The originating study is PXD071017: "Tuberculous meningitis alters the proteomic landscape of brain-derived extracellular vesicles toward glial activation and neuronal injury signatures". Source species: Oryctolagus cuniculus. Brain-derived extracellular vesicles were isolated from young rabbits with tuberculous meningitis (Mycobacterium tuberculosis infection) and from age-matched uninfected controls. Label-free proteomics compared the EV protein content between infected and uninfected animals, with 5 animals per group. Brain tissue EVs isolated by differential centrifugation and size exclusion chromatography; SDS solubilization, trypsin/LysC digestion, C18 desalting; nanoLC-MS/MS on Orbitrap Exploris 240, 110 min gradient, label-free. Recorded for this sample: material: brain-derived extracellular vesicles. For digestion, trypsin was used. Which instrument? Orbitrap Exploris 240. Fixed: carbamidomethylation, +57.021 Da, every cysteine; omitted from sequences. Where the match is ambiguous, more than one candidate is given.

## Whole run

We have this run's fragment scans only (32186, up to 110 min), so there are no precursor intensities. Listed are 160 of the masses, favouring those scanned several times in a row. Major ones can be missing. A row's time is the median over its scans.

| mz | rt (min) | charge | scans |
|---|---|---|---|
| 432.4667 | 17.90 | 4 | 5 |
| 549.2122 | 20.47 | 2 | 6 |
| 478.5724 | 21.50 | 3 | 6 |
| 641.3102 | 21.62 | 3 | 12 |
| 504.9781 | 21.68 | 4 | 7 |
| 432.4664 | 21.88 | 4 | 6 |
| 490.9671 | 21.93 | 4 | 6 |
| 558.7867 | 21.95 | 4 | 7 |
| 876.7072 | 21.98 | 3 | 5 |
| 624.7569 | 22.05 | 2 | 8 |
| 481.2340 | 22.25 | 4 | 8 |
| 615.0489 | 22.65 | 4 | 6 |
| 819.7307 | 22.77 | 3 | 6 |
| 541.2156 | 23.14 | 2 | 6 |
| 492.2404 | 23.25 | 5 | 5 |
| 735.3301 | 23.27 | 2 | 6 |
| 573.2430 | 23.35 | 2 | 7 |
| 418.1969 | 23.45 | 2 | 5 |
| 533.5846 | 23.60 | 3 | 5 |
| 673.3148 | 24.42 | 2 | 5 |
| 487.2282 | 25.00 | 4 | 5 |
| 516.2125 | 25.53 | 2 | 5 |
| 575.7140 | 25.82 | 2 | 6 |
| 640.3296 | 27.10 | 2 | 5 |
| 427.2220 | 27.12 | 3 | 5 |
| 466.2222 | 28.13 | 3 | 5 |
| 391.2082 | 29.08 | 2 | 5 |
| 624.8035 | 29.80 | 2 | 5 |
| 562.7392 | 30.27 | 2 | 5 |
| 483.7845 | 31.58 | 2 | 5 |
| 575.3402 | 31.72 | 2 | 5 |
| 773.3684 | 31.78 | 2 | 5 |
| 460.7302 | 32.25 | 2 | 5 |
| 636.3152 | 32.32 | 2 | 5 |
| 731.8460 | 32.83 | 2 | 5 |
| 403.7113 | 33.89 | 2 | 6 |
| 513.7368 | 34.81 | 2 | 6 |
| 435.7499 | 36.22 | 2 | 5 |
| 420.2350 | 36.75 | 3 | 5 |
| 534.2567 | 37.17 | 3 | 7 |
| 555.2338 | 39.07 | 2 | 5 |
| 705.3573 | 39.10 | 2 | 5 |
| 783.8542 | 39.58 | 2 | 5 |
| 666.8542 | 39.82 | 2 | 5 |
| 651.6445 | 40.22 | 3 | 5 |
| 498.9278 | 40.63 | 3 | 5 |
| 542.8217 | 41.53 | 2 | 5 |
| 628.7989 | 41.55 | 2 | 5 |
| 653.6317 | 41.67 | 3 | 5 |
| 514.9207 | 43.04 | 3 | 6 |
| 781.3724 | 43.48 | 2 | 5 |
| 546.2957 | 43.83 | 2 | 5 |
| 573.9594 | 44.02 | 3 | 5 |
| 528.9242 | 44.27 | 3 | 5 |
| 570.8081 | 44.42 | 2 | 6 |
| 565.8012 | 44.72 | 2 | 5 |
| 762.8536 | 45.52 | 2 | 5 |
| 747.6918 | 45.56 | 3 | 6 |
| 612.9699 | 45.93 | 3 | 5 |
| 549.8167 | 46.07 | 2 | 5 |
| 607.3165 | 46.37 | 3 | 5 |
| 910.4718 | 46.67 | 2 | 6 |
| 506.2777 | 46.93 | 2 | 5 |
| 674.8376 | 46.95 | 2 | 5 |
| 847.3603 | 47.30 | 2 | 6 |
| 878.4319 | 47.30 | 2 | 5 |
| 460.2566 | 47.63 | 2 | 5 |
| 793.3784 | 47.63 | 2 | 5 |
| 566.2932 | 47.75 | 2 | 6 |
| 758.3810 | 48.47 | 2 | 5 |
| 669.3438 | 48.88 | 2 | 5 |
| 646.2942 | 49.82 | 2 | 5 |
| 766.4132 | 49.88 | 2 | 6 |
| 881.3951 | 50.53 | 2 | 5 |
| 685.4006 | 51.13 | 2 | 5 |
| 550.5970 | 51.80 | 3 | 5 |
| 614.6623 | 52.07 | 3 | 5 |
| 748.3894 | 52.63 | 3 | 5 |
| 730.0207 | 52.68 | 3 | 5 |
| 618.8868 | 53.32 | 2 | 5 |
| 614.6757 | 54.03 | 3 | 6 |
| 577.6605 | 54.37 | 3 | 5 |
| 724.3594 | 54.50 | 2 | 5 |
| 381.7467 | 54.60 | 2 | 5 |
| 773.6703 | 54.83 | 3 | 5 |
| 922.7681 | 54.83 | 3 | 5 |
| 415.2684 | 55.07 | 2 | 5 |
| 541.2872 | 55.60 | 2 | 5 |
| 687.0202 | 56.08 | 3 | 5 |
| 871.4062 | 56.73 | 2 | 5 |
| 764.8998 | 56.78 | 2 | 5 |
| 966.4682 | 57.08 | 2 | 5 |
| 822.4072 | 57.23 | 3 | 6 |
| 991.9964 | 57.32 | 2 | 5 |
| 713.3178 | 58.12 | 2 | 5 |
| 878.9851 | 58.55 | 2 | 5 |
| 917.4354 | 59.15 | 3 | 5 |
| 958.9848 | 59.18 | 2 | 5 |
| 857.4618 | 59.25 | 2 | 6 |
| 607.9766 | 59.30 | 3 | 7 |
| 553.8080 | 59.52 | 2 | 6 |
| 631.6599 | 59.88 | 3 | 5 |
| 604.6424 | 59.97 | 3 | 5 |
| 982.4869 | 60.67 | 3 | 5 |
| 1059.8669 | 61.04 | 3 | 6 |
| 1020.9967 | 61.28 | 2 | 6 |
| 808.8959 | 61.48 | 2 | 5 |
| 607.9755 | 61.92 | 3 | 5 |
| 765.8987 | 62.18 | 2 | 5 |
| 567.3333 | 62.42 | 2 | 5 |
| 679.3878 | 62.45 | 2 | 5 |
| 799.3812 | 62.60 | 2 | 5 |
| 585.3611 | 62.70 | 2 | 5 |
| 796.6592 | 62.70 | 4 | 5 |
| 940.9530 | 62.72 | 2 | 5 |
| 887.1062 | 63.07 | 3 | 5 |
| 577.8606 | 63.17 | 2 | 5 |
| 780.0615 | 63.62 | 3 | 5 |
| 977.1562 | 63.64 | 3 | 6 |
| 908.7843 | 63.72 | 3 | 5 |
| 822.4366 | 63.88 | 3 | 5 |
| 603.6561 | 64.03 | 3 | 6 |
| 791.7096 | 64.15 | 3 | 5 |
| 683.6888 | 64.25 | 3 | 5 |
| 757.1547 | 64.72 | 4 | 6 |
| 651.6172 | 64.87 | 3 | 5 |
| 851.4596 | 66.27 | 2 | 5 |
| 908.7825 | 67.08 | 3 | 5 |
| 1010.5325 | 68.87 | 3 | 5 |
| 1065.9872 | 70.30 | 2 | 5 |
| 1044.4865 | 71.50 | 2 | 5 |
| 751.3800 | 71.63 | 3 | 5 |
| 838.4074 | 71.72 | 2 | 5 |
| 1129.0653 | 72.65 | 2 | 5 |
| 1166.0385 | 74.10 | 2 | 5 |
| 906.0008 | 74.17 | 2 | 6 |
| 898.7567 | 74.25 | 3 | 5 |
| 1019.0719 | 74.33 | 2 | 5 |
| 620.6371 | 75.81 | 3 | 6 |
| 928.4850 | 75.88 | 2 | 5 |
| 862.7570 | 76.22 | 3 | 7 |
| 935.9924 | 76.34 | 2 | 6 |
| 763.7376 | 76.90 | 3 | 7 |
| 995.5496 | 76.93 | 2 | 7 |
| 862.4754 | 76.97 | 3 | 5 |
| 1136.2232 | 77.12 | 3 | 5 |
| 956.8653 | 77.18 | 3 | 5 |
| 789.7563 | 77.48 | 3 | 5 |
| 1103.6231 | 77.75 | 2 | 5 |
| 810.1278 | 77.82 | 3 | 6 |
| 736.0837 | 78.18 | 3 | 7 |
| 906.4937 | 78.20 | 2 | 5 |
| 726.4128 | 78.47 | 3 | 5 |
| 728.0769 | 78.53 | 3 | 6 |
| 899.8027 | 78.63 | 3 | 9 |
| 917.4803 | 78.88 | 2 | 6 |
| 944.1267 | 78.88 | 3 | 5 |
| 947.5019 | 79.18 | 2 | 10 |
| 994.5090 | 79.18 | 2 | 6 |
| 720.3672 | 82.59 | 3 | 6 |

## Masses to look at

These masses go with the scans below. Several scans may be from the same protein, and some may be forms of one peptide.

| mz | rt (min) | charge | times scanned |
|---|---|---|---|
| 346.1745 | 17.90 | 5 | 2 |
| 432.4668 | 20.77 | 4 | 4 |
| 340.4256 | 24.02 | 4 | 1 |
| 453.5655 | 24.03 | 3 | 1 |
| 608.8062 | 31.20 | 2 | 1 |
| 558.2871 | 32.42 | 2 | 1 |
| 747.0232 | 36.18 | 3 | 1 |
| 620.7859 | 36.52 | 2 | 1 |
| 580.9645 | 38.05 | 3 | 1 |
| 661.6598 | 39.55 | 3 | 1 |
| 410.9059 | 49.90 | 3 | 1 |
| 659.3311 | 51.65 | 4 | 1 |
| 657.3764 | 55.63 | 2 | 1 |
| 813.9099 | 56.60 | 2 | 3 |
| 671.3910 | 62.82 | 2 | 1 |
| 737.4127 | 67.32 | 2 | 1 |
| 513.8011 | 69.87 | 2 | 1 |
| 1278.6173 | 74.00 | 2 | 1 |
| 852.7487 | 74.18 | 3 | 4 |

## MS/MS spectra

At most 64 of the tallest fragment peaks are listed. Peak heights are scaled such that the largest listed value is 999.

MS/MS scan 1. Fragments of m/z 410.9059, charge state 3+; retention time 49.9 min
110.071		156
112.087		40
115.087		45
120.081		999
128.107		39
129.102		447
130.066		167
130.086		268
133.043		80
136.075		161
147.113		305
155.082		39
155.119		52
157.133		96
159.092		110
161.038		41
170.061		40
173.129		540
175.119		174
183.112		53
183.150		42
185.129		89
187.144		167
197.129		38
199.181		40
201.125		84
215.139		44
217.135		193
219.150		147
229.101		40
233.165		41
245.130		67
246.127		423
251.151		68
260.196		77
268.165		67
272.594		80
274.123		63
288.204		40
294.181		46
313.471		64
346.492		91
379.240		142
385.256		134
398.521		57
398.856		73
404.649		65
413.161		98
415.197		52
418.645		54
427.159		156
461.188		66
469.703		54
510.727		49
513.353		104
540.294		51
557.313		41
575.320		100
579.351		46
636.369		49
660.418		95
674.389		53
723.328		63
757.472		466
Peak labels: 112.087 = R-NH3 immonium, 120.081 = F immonium, 133.043 = C(cam) immonium, 173.129 = a(2), 175.119 = y(1), 183.112 = b(2)-H2O, 201.125 = b(2), 288.204 = y(2), 379.240 = y(6)(2+), 385.256 = y(3), 513.353 = y(4), 660.418 = y(5), 757.472 = y(6)
Candidate sequences: {"SLCIPFKPLR": "99%"}
Source protein: Bifunctional glutamate/proline--tRNA ligase (EPRS1, G1T2I4)

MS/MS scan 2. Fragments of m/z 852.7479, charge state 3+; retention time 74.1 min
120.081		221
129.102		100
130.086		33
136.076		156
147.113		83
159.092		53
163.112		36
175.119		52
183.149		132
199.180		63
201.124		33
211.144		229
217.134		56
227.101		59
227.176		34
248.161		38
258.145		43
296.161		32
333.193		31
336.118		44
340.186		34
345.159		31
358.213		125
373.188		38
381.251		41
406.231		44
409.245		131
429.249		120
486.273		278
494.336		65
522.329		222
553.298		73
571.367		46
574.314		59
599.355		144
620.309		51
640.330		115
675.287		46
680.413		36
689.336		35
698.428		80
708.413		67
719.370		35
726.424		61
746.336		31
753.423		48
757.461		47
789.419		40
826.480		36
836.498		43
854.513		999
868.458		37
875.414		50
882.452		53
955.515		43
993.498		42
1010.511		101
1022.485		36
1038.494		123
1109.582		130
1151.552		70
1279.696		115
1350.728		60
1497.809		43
Peak labels: 120.081 = F immonium, 129.102 = y(1)-H2O, 130.086 = y(1)-NH3, 136.076 = Y immonium, 147.113 = y(1), 199.180 = a(2), 227.176 = b(2), 258.145 = y(2)-H2O, 620.309 = y(5), 719.370 = y(6), 1038.494 = y(9)
Candidate sequences: {"ILQSSPEIGYDAMLGDFVNMVEK": "60%"}
Source protein: 60 kDa heat shock protein, mitochondrial (HSPD1, G1T3Y8), if the peptide is right

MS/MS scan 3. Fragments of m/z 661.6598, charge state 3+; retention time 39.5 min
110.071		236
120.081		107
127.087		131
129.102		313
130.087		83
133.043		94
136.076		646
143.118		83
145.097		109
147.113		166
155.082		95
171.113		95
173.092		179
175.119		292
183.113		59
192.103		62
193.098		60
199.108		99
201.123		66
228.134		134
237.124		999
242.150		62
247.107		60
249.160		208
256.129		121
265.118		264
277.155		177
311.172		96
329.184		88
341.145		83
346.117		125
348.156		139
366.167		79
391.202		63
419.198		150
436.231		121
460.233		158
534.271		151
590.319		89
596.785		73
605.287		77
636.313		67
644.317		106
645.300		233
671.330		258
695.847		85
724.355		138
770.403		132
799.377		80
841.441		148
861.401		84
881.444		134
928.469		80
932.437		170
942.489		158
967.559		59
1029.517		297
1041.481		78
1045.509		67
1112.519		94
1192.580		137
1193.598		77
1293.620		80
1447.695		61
Peak labels: 110.071 = H immonium, 127.087 = int(GP-CO), 129.102 = y(1)-H2O, 130.087 = y(1)-NH3, 133.043 = C(cam) immonium, 136.076 = Y immonium, 143.118 = int(AV-CO), 145.097 = int(TA-CO), 147.113 = y(1), 155.082 = int(GP), 171.113 = int(AV), 173.092 = int(TA), 199.108 = int(PT), 228.134 = int(AVG), 237.124 = a(2), 247.107 = b(2)-H2O, 256.129 = int(GPT), 265.118 = b(2), 329.184 = int(TAVG), 348.156 = b(3)-H2O, 366.167 = b(3), 419.198 = b(4)-H2O, 534.271 = y(4), 596.785 = y(10)(2+), 671.330 = y(5), 695.847 = y(12)(2+), 724.355 = y(13)(2+), 770.403 = y(6), 841.441 = y(7), 942.489 = y(8), 1029.517 = y(9), 1041.481 = b(10), 1192.580 = y(10), 1293.620 = y(11), 1447.695 = y(13)
Candidate sequences: {"TYTAVGPTYSTAVHNCLK": "99%"}
Source protein: Phosphodiesterase (PDE1B, A0A5F9CHZ1)

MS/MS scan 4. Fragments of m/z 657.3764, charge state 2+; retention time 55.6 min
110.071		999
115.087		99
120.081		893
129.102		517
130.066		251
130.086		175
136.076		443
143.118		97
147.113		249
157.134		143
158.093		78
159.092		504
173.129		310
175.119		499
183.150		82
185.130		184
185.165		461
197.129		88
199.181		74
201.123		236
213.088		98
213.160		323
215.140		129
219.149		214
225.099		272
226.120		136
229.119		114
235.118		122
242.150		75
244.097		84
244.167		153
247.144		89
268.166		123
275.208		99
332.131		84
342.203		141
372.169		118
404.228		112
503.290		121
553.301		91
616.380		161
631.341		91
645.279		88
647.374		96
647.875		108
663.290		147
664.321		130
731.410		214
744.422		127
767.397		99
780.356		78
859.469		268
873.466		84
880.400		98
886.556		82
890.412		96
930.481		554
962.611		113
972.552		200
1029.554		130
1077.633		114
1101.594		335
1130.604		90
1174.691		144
Peak labels: 158.093 = y(1)-NH3, 175.119 = y(1), 185.165 = a(2), 213.160 = b(2), 342.203 = b(3), 404.228 = y(3), 503.290 = y(4), 616.380 = y(5), 731.410 = y(6), 859.469 = y(7), 972.552 = y(8), 1101.594 = y(9)
Candidate sequences: {"IVELQDLVTQR": "99%"}
Source protein: Golgin A4 (GOLGA4, U3KPD0)
Another precursor seems to contribute: HSFFSGINWQDVYDKK, charge 3, m/z 657.65; its peaks: 147.113 = y(1), 225.099 = b(2), 275.208 = y(2), 372.169 = b(3), 553.301 = y(4), 663.290 = b(6), 767.397 = y(6)

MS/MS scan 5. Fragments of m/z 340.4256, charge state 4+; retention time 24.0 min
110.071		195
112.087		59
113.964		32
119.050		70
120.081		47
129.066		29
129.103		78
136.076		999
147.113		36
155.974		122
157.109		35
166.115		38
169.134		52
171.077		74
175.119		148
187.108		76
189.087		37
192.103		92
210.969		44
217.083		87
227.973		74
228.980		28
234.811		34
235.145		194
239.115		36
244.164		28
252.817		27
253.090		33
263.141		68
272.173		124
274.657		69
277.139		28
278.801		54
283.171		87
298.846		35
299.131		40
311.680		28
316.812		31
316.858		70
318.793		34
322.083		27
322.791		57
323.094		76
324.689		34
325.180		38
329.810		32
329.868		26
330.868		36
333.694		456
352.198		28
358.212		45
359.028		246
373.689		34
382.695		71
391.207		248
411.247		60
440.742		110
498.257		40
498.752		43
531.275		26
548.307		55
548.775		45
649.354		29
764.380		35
Peak labels: 110.071 = H immonium, 112.087 = R-NH3 immonium, 136.076 = Y immonium, 157.109 = y(1)-H2O, 175.119 = y(1), 189.087 = int(TD-CO), 217.083 = int(TD), 235.145 = a(2), 239.115 = int(TH), 263.141 = b(2), 272.173 = y(2), 274.657 = y(4)-NH3(2+), 283.171 = y(4)(2+), 324.689 = y(5)-H2O(2+), 325.180 = y(5)-NH3(2+), 333.694 = y(5)(2+), 382.695 = y(6)-NH3(2+), 391.207 = y(6)(2+), 411.247 = y(3)-NH3, 440.742 = y(7)(2+), 498.257 = y(8)(2+), 548.307 = y(4)-NH3, 548.775 = y(9)(2+), 649.354 = y(5)-NH3, 764.380 = y(6)-NH3
Candidate sequences: {"VYTDVN[Deamidated]THRPR": "99%"}
Source protein: Casein kinase II subunit alpha (CSNK2A1, P33674)

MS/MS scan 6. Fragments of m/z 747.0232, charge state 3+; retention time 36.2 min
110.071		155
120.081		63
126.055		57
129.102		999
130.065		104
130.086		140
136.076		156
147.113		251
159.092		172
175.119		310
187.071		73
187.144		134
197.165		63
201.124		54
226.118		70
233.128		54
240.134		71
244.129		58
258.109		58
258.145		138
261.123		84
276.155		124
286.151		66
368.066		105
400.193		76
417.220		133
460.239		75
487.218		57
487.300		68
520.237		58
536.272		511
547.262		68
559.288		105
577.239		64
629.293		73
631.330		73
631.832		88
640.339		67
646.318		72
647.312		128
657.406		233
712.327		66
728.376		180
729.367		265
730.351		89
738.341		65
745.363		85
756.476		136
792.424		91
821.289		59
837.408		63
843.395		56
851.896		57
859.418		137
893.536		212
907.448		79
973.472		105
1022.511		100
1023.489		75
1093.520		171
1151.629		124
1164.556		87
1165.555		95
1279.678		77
Peak labels: 129.102 = y(1)-H2O, 130.086 = y(1)-NH3, 136.076 = Y immonium, 147.113 = y(1), 159.092 = W immonium, 226.118 = int(TAA-H2O), 244.129 = int(TAA), 258.109 = int(AAD), 258.145 = y(2)-H2O, 276.155 = y(2), 487.218 = int(DDKQ), 536.272 = y(4), 547.262 = y(9)(2+), 559.288 = b(5), 646.318 = y(5)-H2O, 647.312 = y(5)-NH3, 738.341 = y(13)-H2O(2+), 745.363 = b(6), 792.424 = y(6), 843.395 = b(15)-NH3(2+), 851.896 = b(15)(2+), 859.418 = b(7), 907.448 = y(7), 1093.520 = y(9), 1164.556 = y(10), 1165.555 = y(10) isotope
Candidate sequences: {"KLGEMWNNTAADDKQPYEK at M+1": "90%"}
Source protein: High mobility group protein B1 (HMGB1, G1U2Q5)

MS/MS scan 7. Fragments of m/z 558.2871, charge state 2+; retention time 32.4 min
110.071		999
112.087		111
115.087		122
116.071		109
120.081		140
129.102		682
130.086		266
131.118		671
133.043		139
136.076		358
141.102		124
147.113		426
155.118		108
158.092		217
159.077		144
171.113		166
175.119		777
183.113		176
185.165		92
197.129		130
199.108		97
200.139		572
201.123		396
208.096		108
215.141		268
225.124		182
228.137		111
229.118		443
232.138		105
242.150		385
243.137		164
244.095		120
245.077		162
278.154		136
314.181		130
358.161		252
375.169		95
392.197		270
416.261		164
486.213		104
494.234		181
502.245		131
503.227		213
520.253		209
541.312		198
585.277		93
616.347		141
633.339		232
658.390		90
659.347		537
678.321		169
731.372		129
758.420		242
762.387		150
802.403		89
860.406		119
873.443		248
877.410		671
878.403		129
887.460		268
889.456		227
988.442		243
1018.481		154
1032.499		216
Peak labels: 112.087 = R-NH3 immonium, 158.092 = y(1)-NH3, 175.119 = y(1), 215.141 = a(2), 225.124 = b(2)-H2O, 243.137 = b(2), 416.261 = y(3), 616.347 = y(5), 731.372 = y(6), 802.403 = y(7), 873.443 = y(8)
Candidate sequences: {"LEAADAELQR": "99%"}
Source protein: Golgin A4 (GOLGA4, U3KPD0)

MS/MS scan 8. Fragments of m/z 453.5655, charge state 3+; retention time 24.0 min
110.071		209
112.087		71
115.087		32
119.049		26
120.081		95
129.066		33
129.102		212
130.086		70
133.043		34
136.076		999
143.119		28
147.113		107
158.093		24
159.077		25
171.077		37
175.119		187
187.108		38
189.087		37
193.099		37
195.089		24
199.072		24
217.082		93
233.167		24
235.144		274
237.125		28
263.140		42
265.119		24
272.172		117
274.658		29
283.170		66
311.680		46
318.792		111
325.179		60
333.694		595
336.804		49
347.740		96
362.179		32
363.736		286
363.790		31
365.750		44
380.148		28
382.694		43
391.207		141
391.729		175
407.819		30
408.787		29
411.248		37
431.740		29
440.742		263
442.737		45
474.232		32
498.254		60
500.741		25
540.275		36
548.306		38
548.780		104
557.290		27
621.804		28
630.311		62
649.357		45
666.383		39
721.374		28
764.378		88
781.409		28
The same neutral mass as scan 5, at another charge and at about the same time. The peaks in common include scan 5's y(1), y(2), y(4)(2+), y(5)(2+), y(6)(2+), y(7)(2+), y(8)(2+) and y(9)(2+).
Peak labels: 110.071 = H immonium, 112.087 = R-NH3 immonium, 136.076 = Y immonium, 158.093 = y(1)-NH3, 175.119 = y(1), 189.087 = int(TD-CO), 199.072 = int(TD-H2O), 217.082 = int(TD), 235.144 = a(2), 237.125 = int(YT-CO), 263.140 = b(2), 265.119 = int(YT), 272.172 = y(2), 274.658 = y(4)-NH3(2+), 283.170 = y(4)(2+), 325.179 = y(5)-NH3(2+), 333.694 = y(5)(2+), 380.148 = int(YTD), 382.694 = y(6)-NH3(2+), 391.207 = y(6)(2+), 411.248 = y(3)-NH3, 431.740 = y(7)-H2O(2+), 440.742 = y(7)(2+), 498.254 = y(8)(2+), 548.306 = y(4)-NH3, 548.780 = y(9)(2+), 621.804 = y(10)-NH3(2+), 630.311 = y(10)(2+), 649.357 = y(5)-NH3, 666.383 = y(5), 764.378 = y(6)-NH3, 781.409 = y(6)
Candidate sequences: {"VYTDVN[Deamidated]THRPR": "99%"}
Source protein: Casein kinase II subunit alpha (CSNK2A1, P33674)

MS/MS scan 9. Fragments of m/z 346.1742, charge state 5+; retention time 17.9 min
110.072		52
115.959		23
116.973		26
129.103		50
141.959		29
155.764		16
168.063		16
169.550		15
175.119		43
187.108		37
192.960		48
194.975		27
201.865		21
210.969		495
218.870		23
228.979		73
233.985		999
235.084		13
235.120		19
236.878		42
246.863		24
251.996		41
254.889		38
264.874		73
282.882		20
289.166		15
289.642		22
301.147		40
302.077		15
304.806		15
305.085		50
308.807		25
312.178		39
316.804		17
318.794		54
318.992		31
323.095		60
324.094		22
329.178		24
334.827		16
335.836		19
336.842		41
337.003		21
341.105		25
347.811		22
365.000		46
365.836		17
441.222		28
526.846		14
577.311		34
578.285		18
Peak labels: 110.072 = H immonium, 175.119 = y(1), 187.108 = a(2), 289.642 = y(4)(2+), 312.178 = y(2), 441.222 = y(3), 577.311 = b(5), 578.285 = y(4)
Candidate sequences: {"DVKPHNVMIDHEHR": "90%"}
Source protein: Casein kinase II subunit alpha (CSNK2A1, P33674)

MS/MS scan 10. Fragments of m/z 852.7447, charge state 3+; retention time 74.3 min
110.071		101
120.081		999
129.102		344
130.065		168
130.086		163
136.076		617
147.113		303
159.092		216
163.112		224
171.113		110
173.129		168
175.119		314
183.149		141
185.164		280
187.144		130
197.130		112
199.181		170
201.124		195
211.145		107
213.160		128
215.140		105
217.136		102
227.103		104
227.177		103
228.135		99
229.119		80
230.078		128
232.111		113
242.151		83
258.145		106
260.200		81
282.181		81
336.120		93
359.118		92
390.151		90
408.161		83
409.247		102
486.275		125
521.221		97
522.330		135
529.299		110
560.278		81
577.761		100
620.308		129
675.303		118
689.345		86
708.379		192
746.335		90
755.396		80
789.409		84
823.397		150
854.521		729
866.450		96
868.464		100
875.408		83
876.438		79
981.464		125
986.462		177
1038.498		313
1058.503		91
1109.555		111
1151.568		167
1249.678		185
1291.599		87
Peak labels: 120.081 = F immonium, 129.102 = y(1)-H2O, 130.086 = y(1)-NH3, 136.076 = Y immonium, 147.113 = y(1), 199.181 = a(2), 227.177 = b(2), 258.145 = y(2)-H2O, 336.120 = int(GYD), 529.299 = b(5), 620.308 = y(5), 675.303 = int(PEIGYD), 755.396 = b(7), 866.450 = y(7), 868.464 = b(8), 981.464 = y(8), 1038.498 = y(9), 1151.568 = y(10)
Candidate sequences: {"ILQSSPEIGYDAMLGDFVNMVEK": "90%"}
Source protein: 60 kDa heat shock protein, mitochondrial (HSPD1, G1T3Y8)

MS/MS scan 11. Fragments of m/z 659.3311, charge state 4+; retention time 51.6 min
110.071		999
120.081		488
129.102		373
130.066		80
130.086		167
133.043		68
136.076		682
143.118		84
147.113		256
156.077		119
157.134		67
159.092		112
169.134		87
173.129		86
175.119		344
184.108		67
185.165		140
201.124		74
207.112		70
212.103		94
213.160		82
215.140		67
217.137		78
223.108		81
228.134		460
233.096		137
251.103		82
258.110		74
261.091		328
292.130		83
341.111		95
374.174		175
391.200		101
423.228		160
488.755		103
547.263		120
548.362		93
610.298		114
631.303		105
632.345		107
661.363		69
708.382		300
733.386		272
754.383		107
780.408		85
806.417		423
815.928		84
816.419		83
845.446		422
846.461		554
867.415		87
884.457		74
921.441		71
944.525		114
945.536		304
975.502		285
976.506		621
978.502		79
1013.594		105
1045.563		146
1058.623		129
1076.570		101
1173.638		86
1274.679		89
Peak labels: 110.071 = H immonium, 120.081 = F immonium, 133.043 = C(cam) immonium, 136.076 = Y immonium, 175.119 = y(1), 184.108 = a(2), 212.103 = b(2), 258.110 = int(AAD), 423.228 = y(6)(2+), 548.362 = y(4), 631.303 = b(11)(2+), 708.382 = y(5), 780.408 = y(13)(2+), 815.928 = y(14)(2+), 845.446 = y(6), 867.415 = b(7), 884.457 = y(15)(2+), 944.525 = y(7), 1045.563 = y(8), 1173.638 = y(9), 1274.679 = y(10)
Candidate sequences: {"NPYHNQIHAADVTQTVHCFLLR": "99%"}
Source protein: Phosphodiesterase (PDE1B, A0A5F9CHZ1)

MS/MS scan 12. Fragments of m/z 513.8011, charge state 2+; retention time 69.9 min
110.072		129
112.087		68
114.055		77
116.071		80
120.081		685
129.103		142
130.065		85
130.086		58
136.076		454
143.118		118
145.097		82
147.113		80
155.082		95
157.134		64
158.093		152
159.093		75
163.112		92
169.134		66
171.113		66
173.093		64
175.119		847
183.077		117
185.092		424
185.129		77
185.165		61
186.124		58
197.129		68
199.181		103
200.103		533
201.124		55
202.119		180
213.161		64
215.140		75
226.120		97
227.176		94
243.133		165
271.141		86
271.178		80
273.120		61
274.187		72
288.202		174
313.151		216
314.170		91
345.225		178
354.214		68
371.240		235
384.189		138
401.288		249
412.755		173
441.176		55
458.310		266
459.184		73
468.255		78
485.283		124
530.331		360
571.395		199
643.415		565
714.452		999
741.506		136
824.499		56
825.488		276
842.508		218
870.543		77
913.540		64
Peak labels: 112.087 = R-NH3 immonium, 114.055 = b(1), 157.134 = int(AL-CO), 158.093 = y(1)-NH3, 175.119 = y(1), 185.092 = b(2), 185.129 = int(AL), 199.181 = int(LL-CO), 200.103 = int(AQ), 215.140 = int(LE-CO), 227.176 = int(LL), 243.133 = int(LE), 271.141 = int(AQA), 271.178 = y(2)-NH3, 288.202 = y(2), 313.151 = b(3), 314.170 = int(ALE), 384.189 = b(4), 401.288 = y(3), 412.755 = y(7)-H2O(2+), 530.331 = y(4), 643.415 = y(5), 714.452 = y(6), 824.499 = y(7)-H2O, 825.488 = y(7)-NH3, 842.508 = y(7), 913.540 = y(8)
Candidate sequences: {"[Acetyl]-AAQALELLR": "99%"}
Source protein: 26S proteasome non-ATPase regulatory subunit 5 (PSMD5, G1SPD2)

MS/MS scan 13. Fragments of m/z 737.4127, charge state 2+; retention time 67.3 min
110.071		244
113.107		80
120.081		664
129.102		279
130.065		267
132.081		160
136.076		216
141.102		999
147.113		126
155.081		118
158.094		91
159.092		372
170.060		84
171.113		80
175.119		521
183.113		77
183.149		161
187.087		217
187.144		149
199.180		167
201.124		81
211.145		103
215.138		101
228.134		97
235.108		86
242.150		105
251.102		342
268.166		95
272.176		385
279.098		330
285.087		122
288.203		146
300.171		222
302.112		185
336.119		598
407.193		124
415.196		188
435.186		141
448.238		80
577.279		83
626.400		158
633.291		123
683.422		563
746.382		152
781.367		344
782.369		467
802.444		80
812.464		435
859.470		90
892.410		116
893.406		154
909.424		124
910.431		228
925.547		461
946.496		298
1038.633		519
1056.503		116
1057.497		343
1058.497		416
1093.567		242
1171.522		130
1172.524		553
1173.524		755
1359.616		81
Peak labels: 120.081 = F immonium, 158.094 = y(1)-NH3, 171.113 = b(2), 175.119 = y(1), 268.166 = b(3), 633.291 = y(5), 746.382 = y(6), 859.470 = y(7), 946.496 = y(8), 1093.567 = y(9)
Candidate sequences: {"LGPLFSLLSENQR": "90%"}
Source protein: 26S proteasome non-ATPase regulatory subunit 5 (PSMD5, G1SPD2)
Another precursor seems to contribute: DYGVLLEGPGLALR, charge 2, m/z 736.91; its peaks: 279.098 = b(2), 288.203 = y(2), 336.119 = b(3), 435.186 = b(4), 626.400 = y(6), 683.422 = y(7), 812.464 = y(8), 925.547 = y(9), 1038.633 = y(10)

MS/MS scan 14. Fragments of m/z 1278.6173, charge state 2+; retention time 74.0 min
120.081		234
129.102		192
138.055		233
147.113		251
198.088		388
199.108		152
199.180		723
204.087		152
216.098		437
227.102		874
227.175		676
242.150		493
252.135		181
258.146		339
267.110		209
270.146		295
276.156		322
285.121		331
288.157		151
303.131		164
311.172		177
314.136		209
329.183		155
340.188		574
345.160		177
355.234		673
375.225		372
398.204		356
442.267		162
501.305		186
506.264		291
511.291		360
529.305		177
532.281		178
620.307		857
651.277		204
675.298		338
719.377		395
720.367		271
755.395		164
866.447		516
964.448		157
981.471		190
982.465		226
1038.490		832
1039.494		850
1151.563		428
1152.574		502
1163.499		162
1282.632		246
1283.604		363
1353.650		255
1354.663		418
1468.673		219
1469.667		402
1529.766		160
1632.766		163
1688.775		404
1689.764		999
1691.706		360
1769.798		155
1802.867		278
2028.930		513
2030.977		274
The same neutral mass as scan 10, at another charge and at about the same time. Recurring here: scan 10's b(2), b(5), b(7), y(1), y(5), y(7), y(8) and y(9).
Peak labels: 120.081 = F immonium, 129.102 = y(1)-H2O, 147.113 = y(1), 198.088 = int(QS-H2O), 199.108 = int(PE-CO), 199.180 = a(2), 216.098 = int(QS), 227.102 = int(PE), 227.175 = b(2), 242.150 = int(LQ), 258.146 = y(2)-H2O, 276.156 = y(2), 285.121 = int(QSS-H2O), 303.131 = int(QSS), 311.172 = int(LQS-H2O), 314.136 = int(SPE), 329.183 = int(LQS), 340.188 = int(PEI), 345.160 = int(VNM), 355.234 = b(3), 375.225 = y(3), 442.267 = b(4), 501.305 = a(5), 506.264 = y(4), 511.291 = b(5)-H2O, 529.305 = b(5), 620.307 = y(5), 675.298 = int(PEIGYD), 719.377 = y(6), 755.395 = b(7), 866.447 = y(7), 964.448 = y(8)-NH3, 981.471 = y(8), 1038.490 = y(9), 1039.494 = y(9) isotope, 1282.632 = y(11), 1353.650 = y(12), 1354.663 = y(12) isotope, 1468.673 = y(13), 1688.775 = y(15)
Candidate sequences: {"ILQSSPEIGYDAMLGDFVNMVEK": "99%"}
Source protein: 60 kDa heat shock protein, mitochondrial (HSPD1, G1T3Y8)

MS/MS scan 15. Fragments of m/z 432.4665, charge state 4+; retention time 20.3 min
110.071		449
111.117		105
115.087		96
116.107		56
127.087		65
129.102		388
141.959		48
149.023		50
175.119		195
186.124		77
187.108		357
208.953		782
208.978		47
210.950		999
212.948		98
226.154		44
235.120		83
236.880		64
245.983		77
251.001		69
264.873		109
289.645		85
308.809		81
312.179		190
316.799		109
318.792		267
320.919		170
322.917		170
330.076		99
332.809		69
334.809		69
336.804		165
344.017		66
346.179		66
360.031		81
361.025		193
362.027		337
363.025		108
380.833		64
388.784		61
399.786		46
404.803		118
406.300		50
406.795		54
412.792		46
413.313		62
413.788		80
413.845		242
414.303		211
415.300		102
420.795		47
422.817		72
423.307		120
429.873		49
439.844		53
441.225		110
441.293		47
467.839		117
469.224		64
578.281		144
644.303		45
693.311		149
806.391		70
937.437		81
Same neutral mass as scan 9, in a different charge state, but 2 min later. Recurring here: scan 9's y(1), y(2), y(3), y(4) and y(4)(2+).
Peak labels: 110.071 = H immonium, 175.119 = y(1), 187.108 = a(2), 289.645 = y(4)(2+), 312.179 = y(2), 346.179 = b(6)(2+), 429.873 = y(10)(3+), 441.225 = y(3), 469.224 = y(7)(2+), 578.281 = y(4), 644.303 = y(10)(2+), 693.311 = y(5), 806.391 = y(6), 937.437 = y(7)
Candidate sequences: {"DVKPHNVMIDHEHR": "99%"}
Source protein: Casein kinase II subunit alpha (CSNK2A1, P33674)

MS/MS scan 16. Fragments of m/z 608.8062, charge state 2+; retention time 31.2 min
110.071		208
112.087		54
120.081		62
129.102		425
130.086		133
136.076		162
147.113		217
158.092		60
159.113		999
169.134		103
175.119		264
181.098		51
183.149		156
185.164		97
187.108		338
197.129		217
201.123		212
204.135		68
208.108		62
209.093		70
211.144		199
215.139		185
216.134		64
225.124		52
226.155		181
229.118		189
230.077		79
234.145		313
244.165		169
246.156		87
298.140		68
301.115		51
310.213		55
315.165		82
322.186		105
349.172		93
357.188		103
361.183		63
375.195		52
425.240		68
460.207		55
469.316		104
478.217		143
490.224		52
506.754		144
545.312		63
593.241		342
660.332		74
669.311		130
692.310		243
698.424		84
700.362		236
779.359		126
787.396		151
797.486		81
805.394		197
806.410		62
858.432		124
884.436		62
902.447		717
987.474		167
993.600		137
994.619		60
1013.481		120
Peak labels: 129.102 = y(1)-H2O, 130.086 = y(1)-NH3, 147.113 = y(1), 159.113 = a(2), 183.149 = int(PL-CO), 187.108 = b(2), 211.144 = int(PL), 216.134 = y(2)-H2O, 234.145 = y(2), 298.140 = b(3)-NH3, 310.213 = int(PLV), 315.165 = b(3), 349.172 = y(3), 425.240 = int(PLVD), 460.207 = y(4)-H2O, 478.217 = y(4), 506.754 = y(9)-H2O(2+), 593.241 = y(5), 669.311 = int(PLVDED), 692.310 = y(6), 805.394 = y(7), 884.436 = y(8)-H2O, 902.447 = y(8), 1013.481 = y(9)-NH3
Candidate sequences: {"SVQPLVDEDSK": "99%"}
Source protein: Phosphodiesterase (PDE1B, A0A5F9CHZ1)
Another precursor seems to contribute: VEEASPLEGER, charge 2, m/z 608.29; its peaks: 175.119 = y(1), 229.118 = b(2), 361.183 = y(3), 490.224 = y(4), 700.362 = y(6), 787.396 = y(7), 858.432 = y(8), 987.474 = y(9)

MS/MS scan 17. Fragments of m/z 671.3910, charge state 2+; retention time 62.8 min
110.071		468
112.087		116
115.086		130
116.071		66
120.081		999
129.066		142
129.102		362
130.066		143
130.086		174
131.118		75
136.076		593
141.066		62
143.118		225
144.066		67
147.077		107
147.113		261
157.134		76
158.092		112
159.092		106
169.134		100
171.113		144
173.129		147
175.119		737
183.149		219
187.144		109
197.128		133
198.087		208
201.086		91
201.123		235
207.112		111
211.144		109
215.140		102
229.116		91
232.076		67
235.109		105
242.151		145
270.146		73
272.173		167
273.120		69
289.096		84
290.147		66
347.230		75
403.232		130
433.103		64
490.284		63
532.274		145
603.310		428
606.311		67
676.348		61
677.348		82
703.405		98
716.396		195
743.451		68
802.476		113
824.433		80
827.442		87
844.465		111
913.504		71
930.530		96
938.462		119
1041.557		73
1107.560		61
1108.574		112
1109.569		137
Peak labels: 129.102 = y(1)-H2O, 130.086 = y(1)-NH3, 143.118 = a(2), 147.113 = y(1), 171.113 = b(2), 347.230 = y(3), 703.405 = y(6), 802.476 = y(7), 913.504 = y(8)-NH3, 930.530 = y(8), 1041.557 = y(9)-NH3
Candidate sequences: {"GLLQQVQDLSLK": "90%"}
Source protein: Golgin A4 (GOLGA4, U3KPD0)

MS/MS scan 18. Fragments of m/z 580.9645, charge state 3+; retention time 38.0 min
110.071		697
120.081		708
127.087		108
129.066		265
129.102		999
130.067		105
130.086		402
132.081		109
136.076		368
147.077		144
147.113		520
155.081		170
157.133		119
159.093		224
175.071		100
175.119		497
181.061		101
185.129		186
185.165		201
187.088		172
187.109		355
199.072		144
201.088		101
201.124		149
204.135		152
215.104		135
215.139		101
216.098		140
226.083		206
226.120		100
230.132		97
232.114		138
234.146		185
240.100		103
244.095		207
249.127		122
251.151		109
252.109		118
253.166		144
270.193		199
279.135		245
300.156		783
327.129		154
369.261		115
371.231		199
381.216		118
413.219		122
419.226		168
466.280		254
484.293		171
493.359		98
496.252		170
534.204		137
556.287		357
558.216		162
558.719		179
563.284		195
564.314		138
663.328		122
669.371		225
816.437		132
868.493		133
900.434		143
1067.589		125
Peak labels: 110.071 = H immonium, 129.102 = y(1)-H2O, 130.067 = y(2)-NH3(2+), 130.086 = y(1)-NH3, 147.077 = a(2), 147.113 = y(1), 175.071 = b(2), 413.219 = y(3), 868.493 = y(7), 1067.589 = y(9)
Candidate sequences: {"SSEEQIAQLQTLHEK": "90%"}
Source protein: Golgin A4 (GOLGA4, U3KPD0)

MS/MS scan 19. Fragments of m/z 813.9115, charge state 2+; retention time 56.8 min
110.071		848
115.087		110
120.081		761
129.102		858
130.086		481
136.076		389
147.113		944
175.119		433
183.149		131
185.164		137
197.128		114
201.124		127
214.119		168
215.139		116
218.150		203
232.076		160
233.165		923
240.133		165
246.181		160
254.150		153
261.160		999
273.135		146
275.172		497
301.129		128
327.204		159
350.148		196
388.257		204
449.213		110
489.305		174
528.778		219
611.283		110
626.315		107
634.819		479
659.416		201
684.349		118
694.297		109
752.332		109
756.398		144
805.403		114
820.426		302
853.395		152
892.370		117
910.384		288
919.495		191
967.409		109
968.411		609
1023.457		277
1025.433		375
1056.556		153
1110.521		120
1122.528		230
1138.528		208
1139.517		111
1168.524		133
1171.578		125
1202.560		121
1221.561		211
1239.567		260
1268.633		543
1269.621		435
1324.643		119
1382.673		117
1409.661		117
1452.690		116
Peak labels: 120.081 = F immonium, 129.102 = y(1)-H2O, 130.086 = y(1)-NH3, 147.113 = y(1), 201.124 = y(2)-NH3, 218.150 = y(2), 275.172 = y(3), 388.257 = y(4), 489.305 = y(5), 611.283 = b(11)-NH3(2+), 659.416 = y(7), 752.332 = b(6), 853.395 = b(7), 1221.561 = b(11)-NH3
Candidate sequences: {"DREGFFTNGLTLGAK at M+1": "85%"}
Source protein: Profilin (PFN2, G1SQ87)

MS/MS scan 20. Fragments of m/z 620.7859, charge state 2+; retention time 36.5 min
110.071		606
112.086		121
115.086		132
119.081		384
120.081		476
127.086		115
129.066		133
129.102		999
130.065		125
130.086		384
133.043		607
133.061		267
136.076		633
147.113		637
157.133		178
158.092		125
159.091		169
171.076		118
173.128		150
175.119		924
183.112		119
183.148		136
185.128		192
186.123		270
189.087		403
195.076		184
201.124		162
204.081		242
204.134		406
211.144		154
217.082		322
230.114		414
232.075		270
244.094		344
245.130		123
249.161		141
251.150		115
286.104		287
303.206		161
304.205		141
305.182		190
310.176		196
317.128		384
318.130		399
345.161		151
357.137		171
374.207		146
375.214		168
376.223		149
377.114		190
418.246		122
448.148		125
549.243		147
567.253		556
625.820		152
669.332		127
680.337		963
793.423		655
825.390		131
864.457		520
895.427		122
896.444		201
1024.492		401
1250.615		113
Peak labels: 112.086 = R-NH3 immonium, 133.043 = C(cam) immonium, 136.076 = Y immonium, 158.092 = y(1)-NH3, 175.119 = y(1), 189.087 = a(2), 217.082 = b(2), 345.161 = int(CAI), 377.114 = b(3), 448.148 = b(4), 549.243 = y(4)-H2O, 567.253 = y(4), 680.337 = y(5), 793.423 = y(6), 864.457 = y(7), 1024.492 = y(8)
Candidate sequences: {"SECAILYNDR": "99%"}
Source protein: Phosphodiesterase (PDE1B, A0A5F9CHZ1)

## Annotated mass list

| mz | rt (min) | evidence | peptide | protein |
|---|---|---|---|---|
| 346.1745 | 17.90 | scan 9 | DVKPHNVMIDHEHR | CSNK2A1 |
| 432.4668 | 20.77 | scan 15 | DVKPHNVMIDHEHR | CSNK2A1 |
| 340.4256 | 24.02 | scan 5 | VYTDVN[Deamidated]THRPR | CSNK2A1 |
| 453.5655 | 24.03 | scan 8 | VYTDVN[Deamidated]THRPR | CSNK2A1 |
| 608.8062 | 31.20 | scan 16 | SVQPLVDEDSK | PDE1B |
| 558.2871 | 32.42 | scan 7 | LEAADAELQR | GOLGA4 |
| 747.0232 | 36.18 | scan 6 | KLGEMWNNTAADDKQPYEK at M+1 | HMGB1 |
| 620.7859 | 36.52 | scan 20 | SECAILYNDR | PDE1B |
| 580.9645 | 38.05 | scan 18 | SSEEQIAQLQTLHEK | GOLGA4 |
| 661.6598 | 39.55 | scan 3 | TYTAVGPTYSTAVHNCLK | PDE1B |
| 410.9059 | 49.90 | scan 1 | SLCIPFKPLR | EPRS1 |
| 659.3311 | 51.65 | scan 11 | NPYHNQIHAADVTQTVHCFLLR | PDE1B |
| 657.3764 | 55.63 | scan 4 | IVELQDLVTQR | GOLGA4 |
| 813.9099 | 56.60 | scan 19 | DREGFFTNGLTLGAK at M+1 | PFN2 |
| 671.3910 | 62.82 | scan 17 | GLLQQVQDLSLK | GOLGA4 |
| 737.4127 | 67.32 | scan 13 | LGPLFSLLSENQR | PSMD5 |
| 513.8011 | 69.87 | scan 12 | [Acetyl]-AAQALELLR | PSMD5 |
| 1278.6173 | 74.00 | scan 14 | ILQSSPEIGYDAMLGDFVNMVEK | HSPD1 |
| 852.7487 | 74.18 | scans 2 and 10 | ILQSSPEIGYDAMLGDFVNMVEK | HSPD1 |

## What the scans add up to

- Scans 3, 11, 16 and 20: 4 peptides of Phosphodiesterase (PDE1B, A0A5F9CHZ1). These scans cover residues 169-186, 247-268, 307-316 and 470-480 of its 563 residues.
- Scans 4, 7, 17 and 18: 4 peptides of Golgin A4 (GOLGA4, U3KPD0). These scans cover residues 482-496, 1177-1186, 1406-1417 and 1524-1534 of its 2199 residues.
- Scans 5, 8, 9 and 15: 2 peptides of Casein kinase II subunit alpha (CSNK2A1, P33674). These scans cover residues 11-21 and 156-169 of its 391 residues.
- Scans 12 and 13: 2 peptides of 26S proteasome non-ATPase regulatory subunit 5 (PSMD5, G1SPD2). These scans cover residues 2-10 and 46-58 of its 504 residues.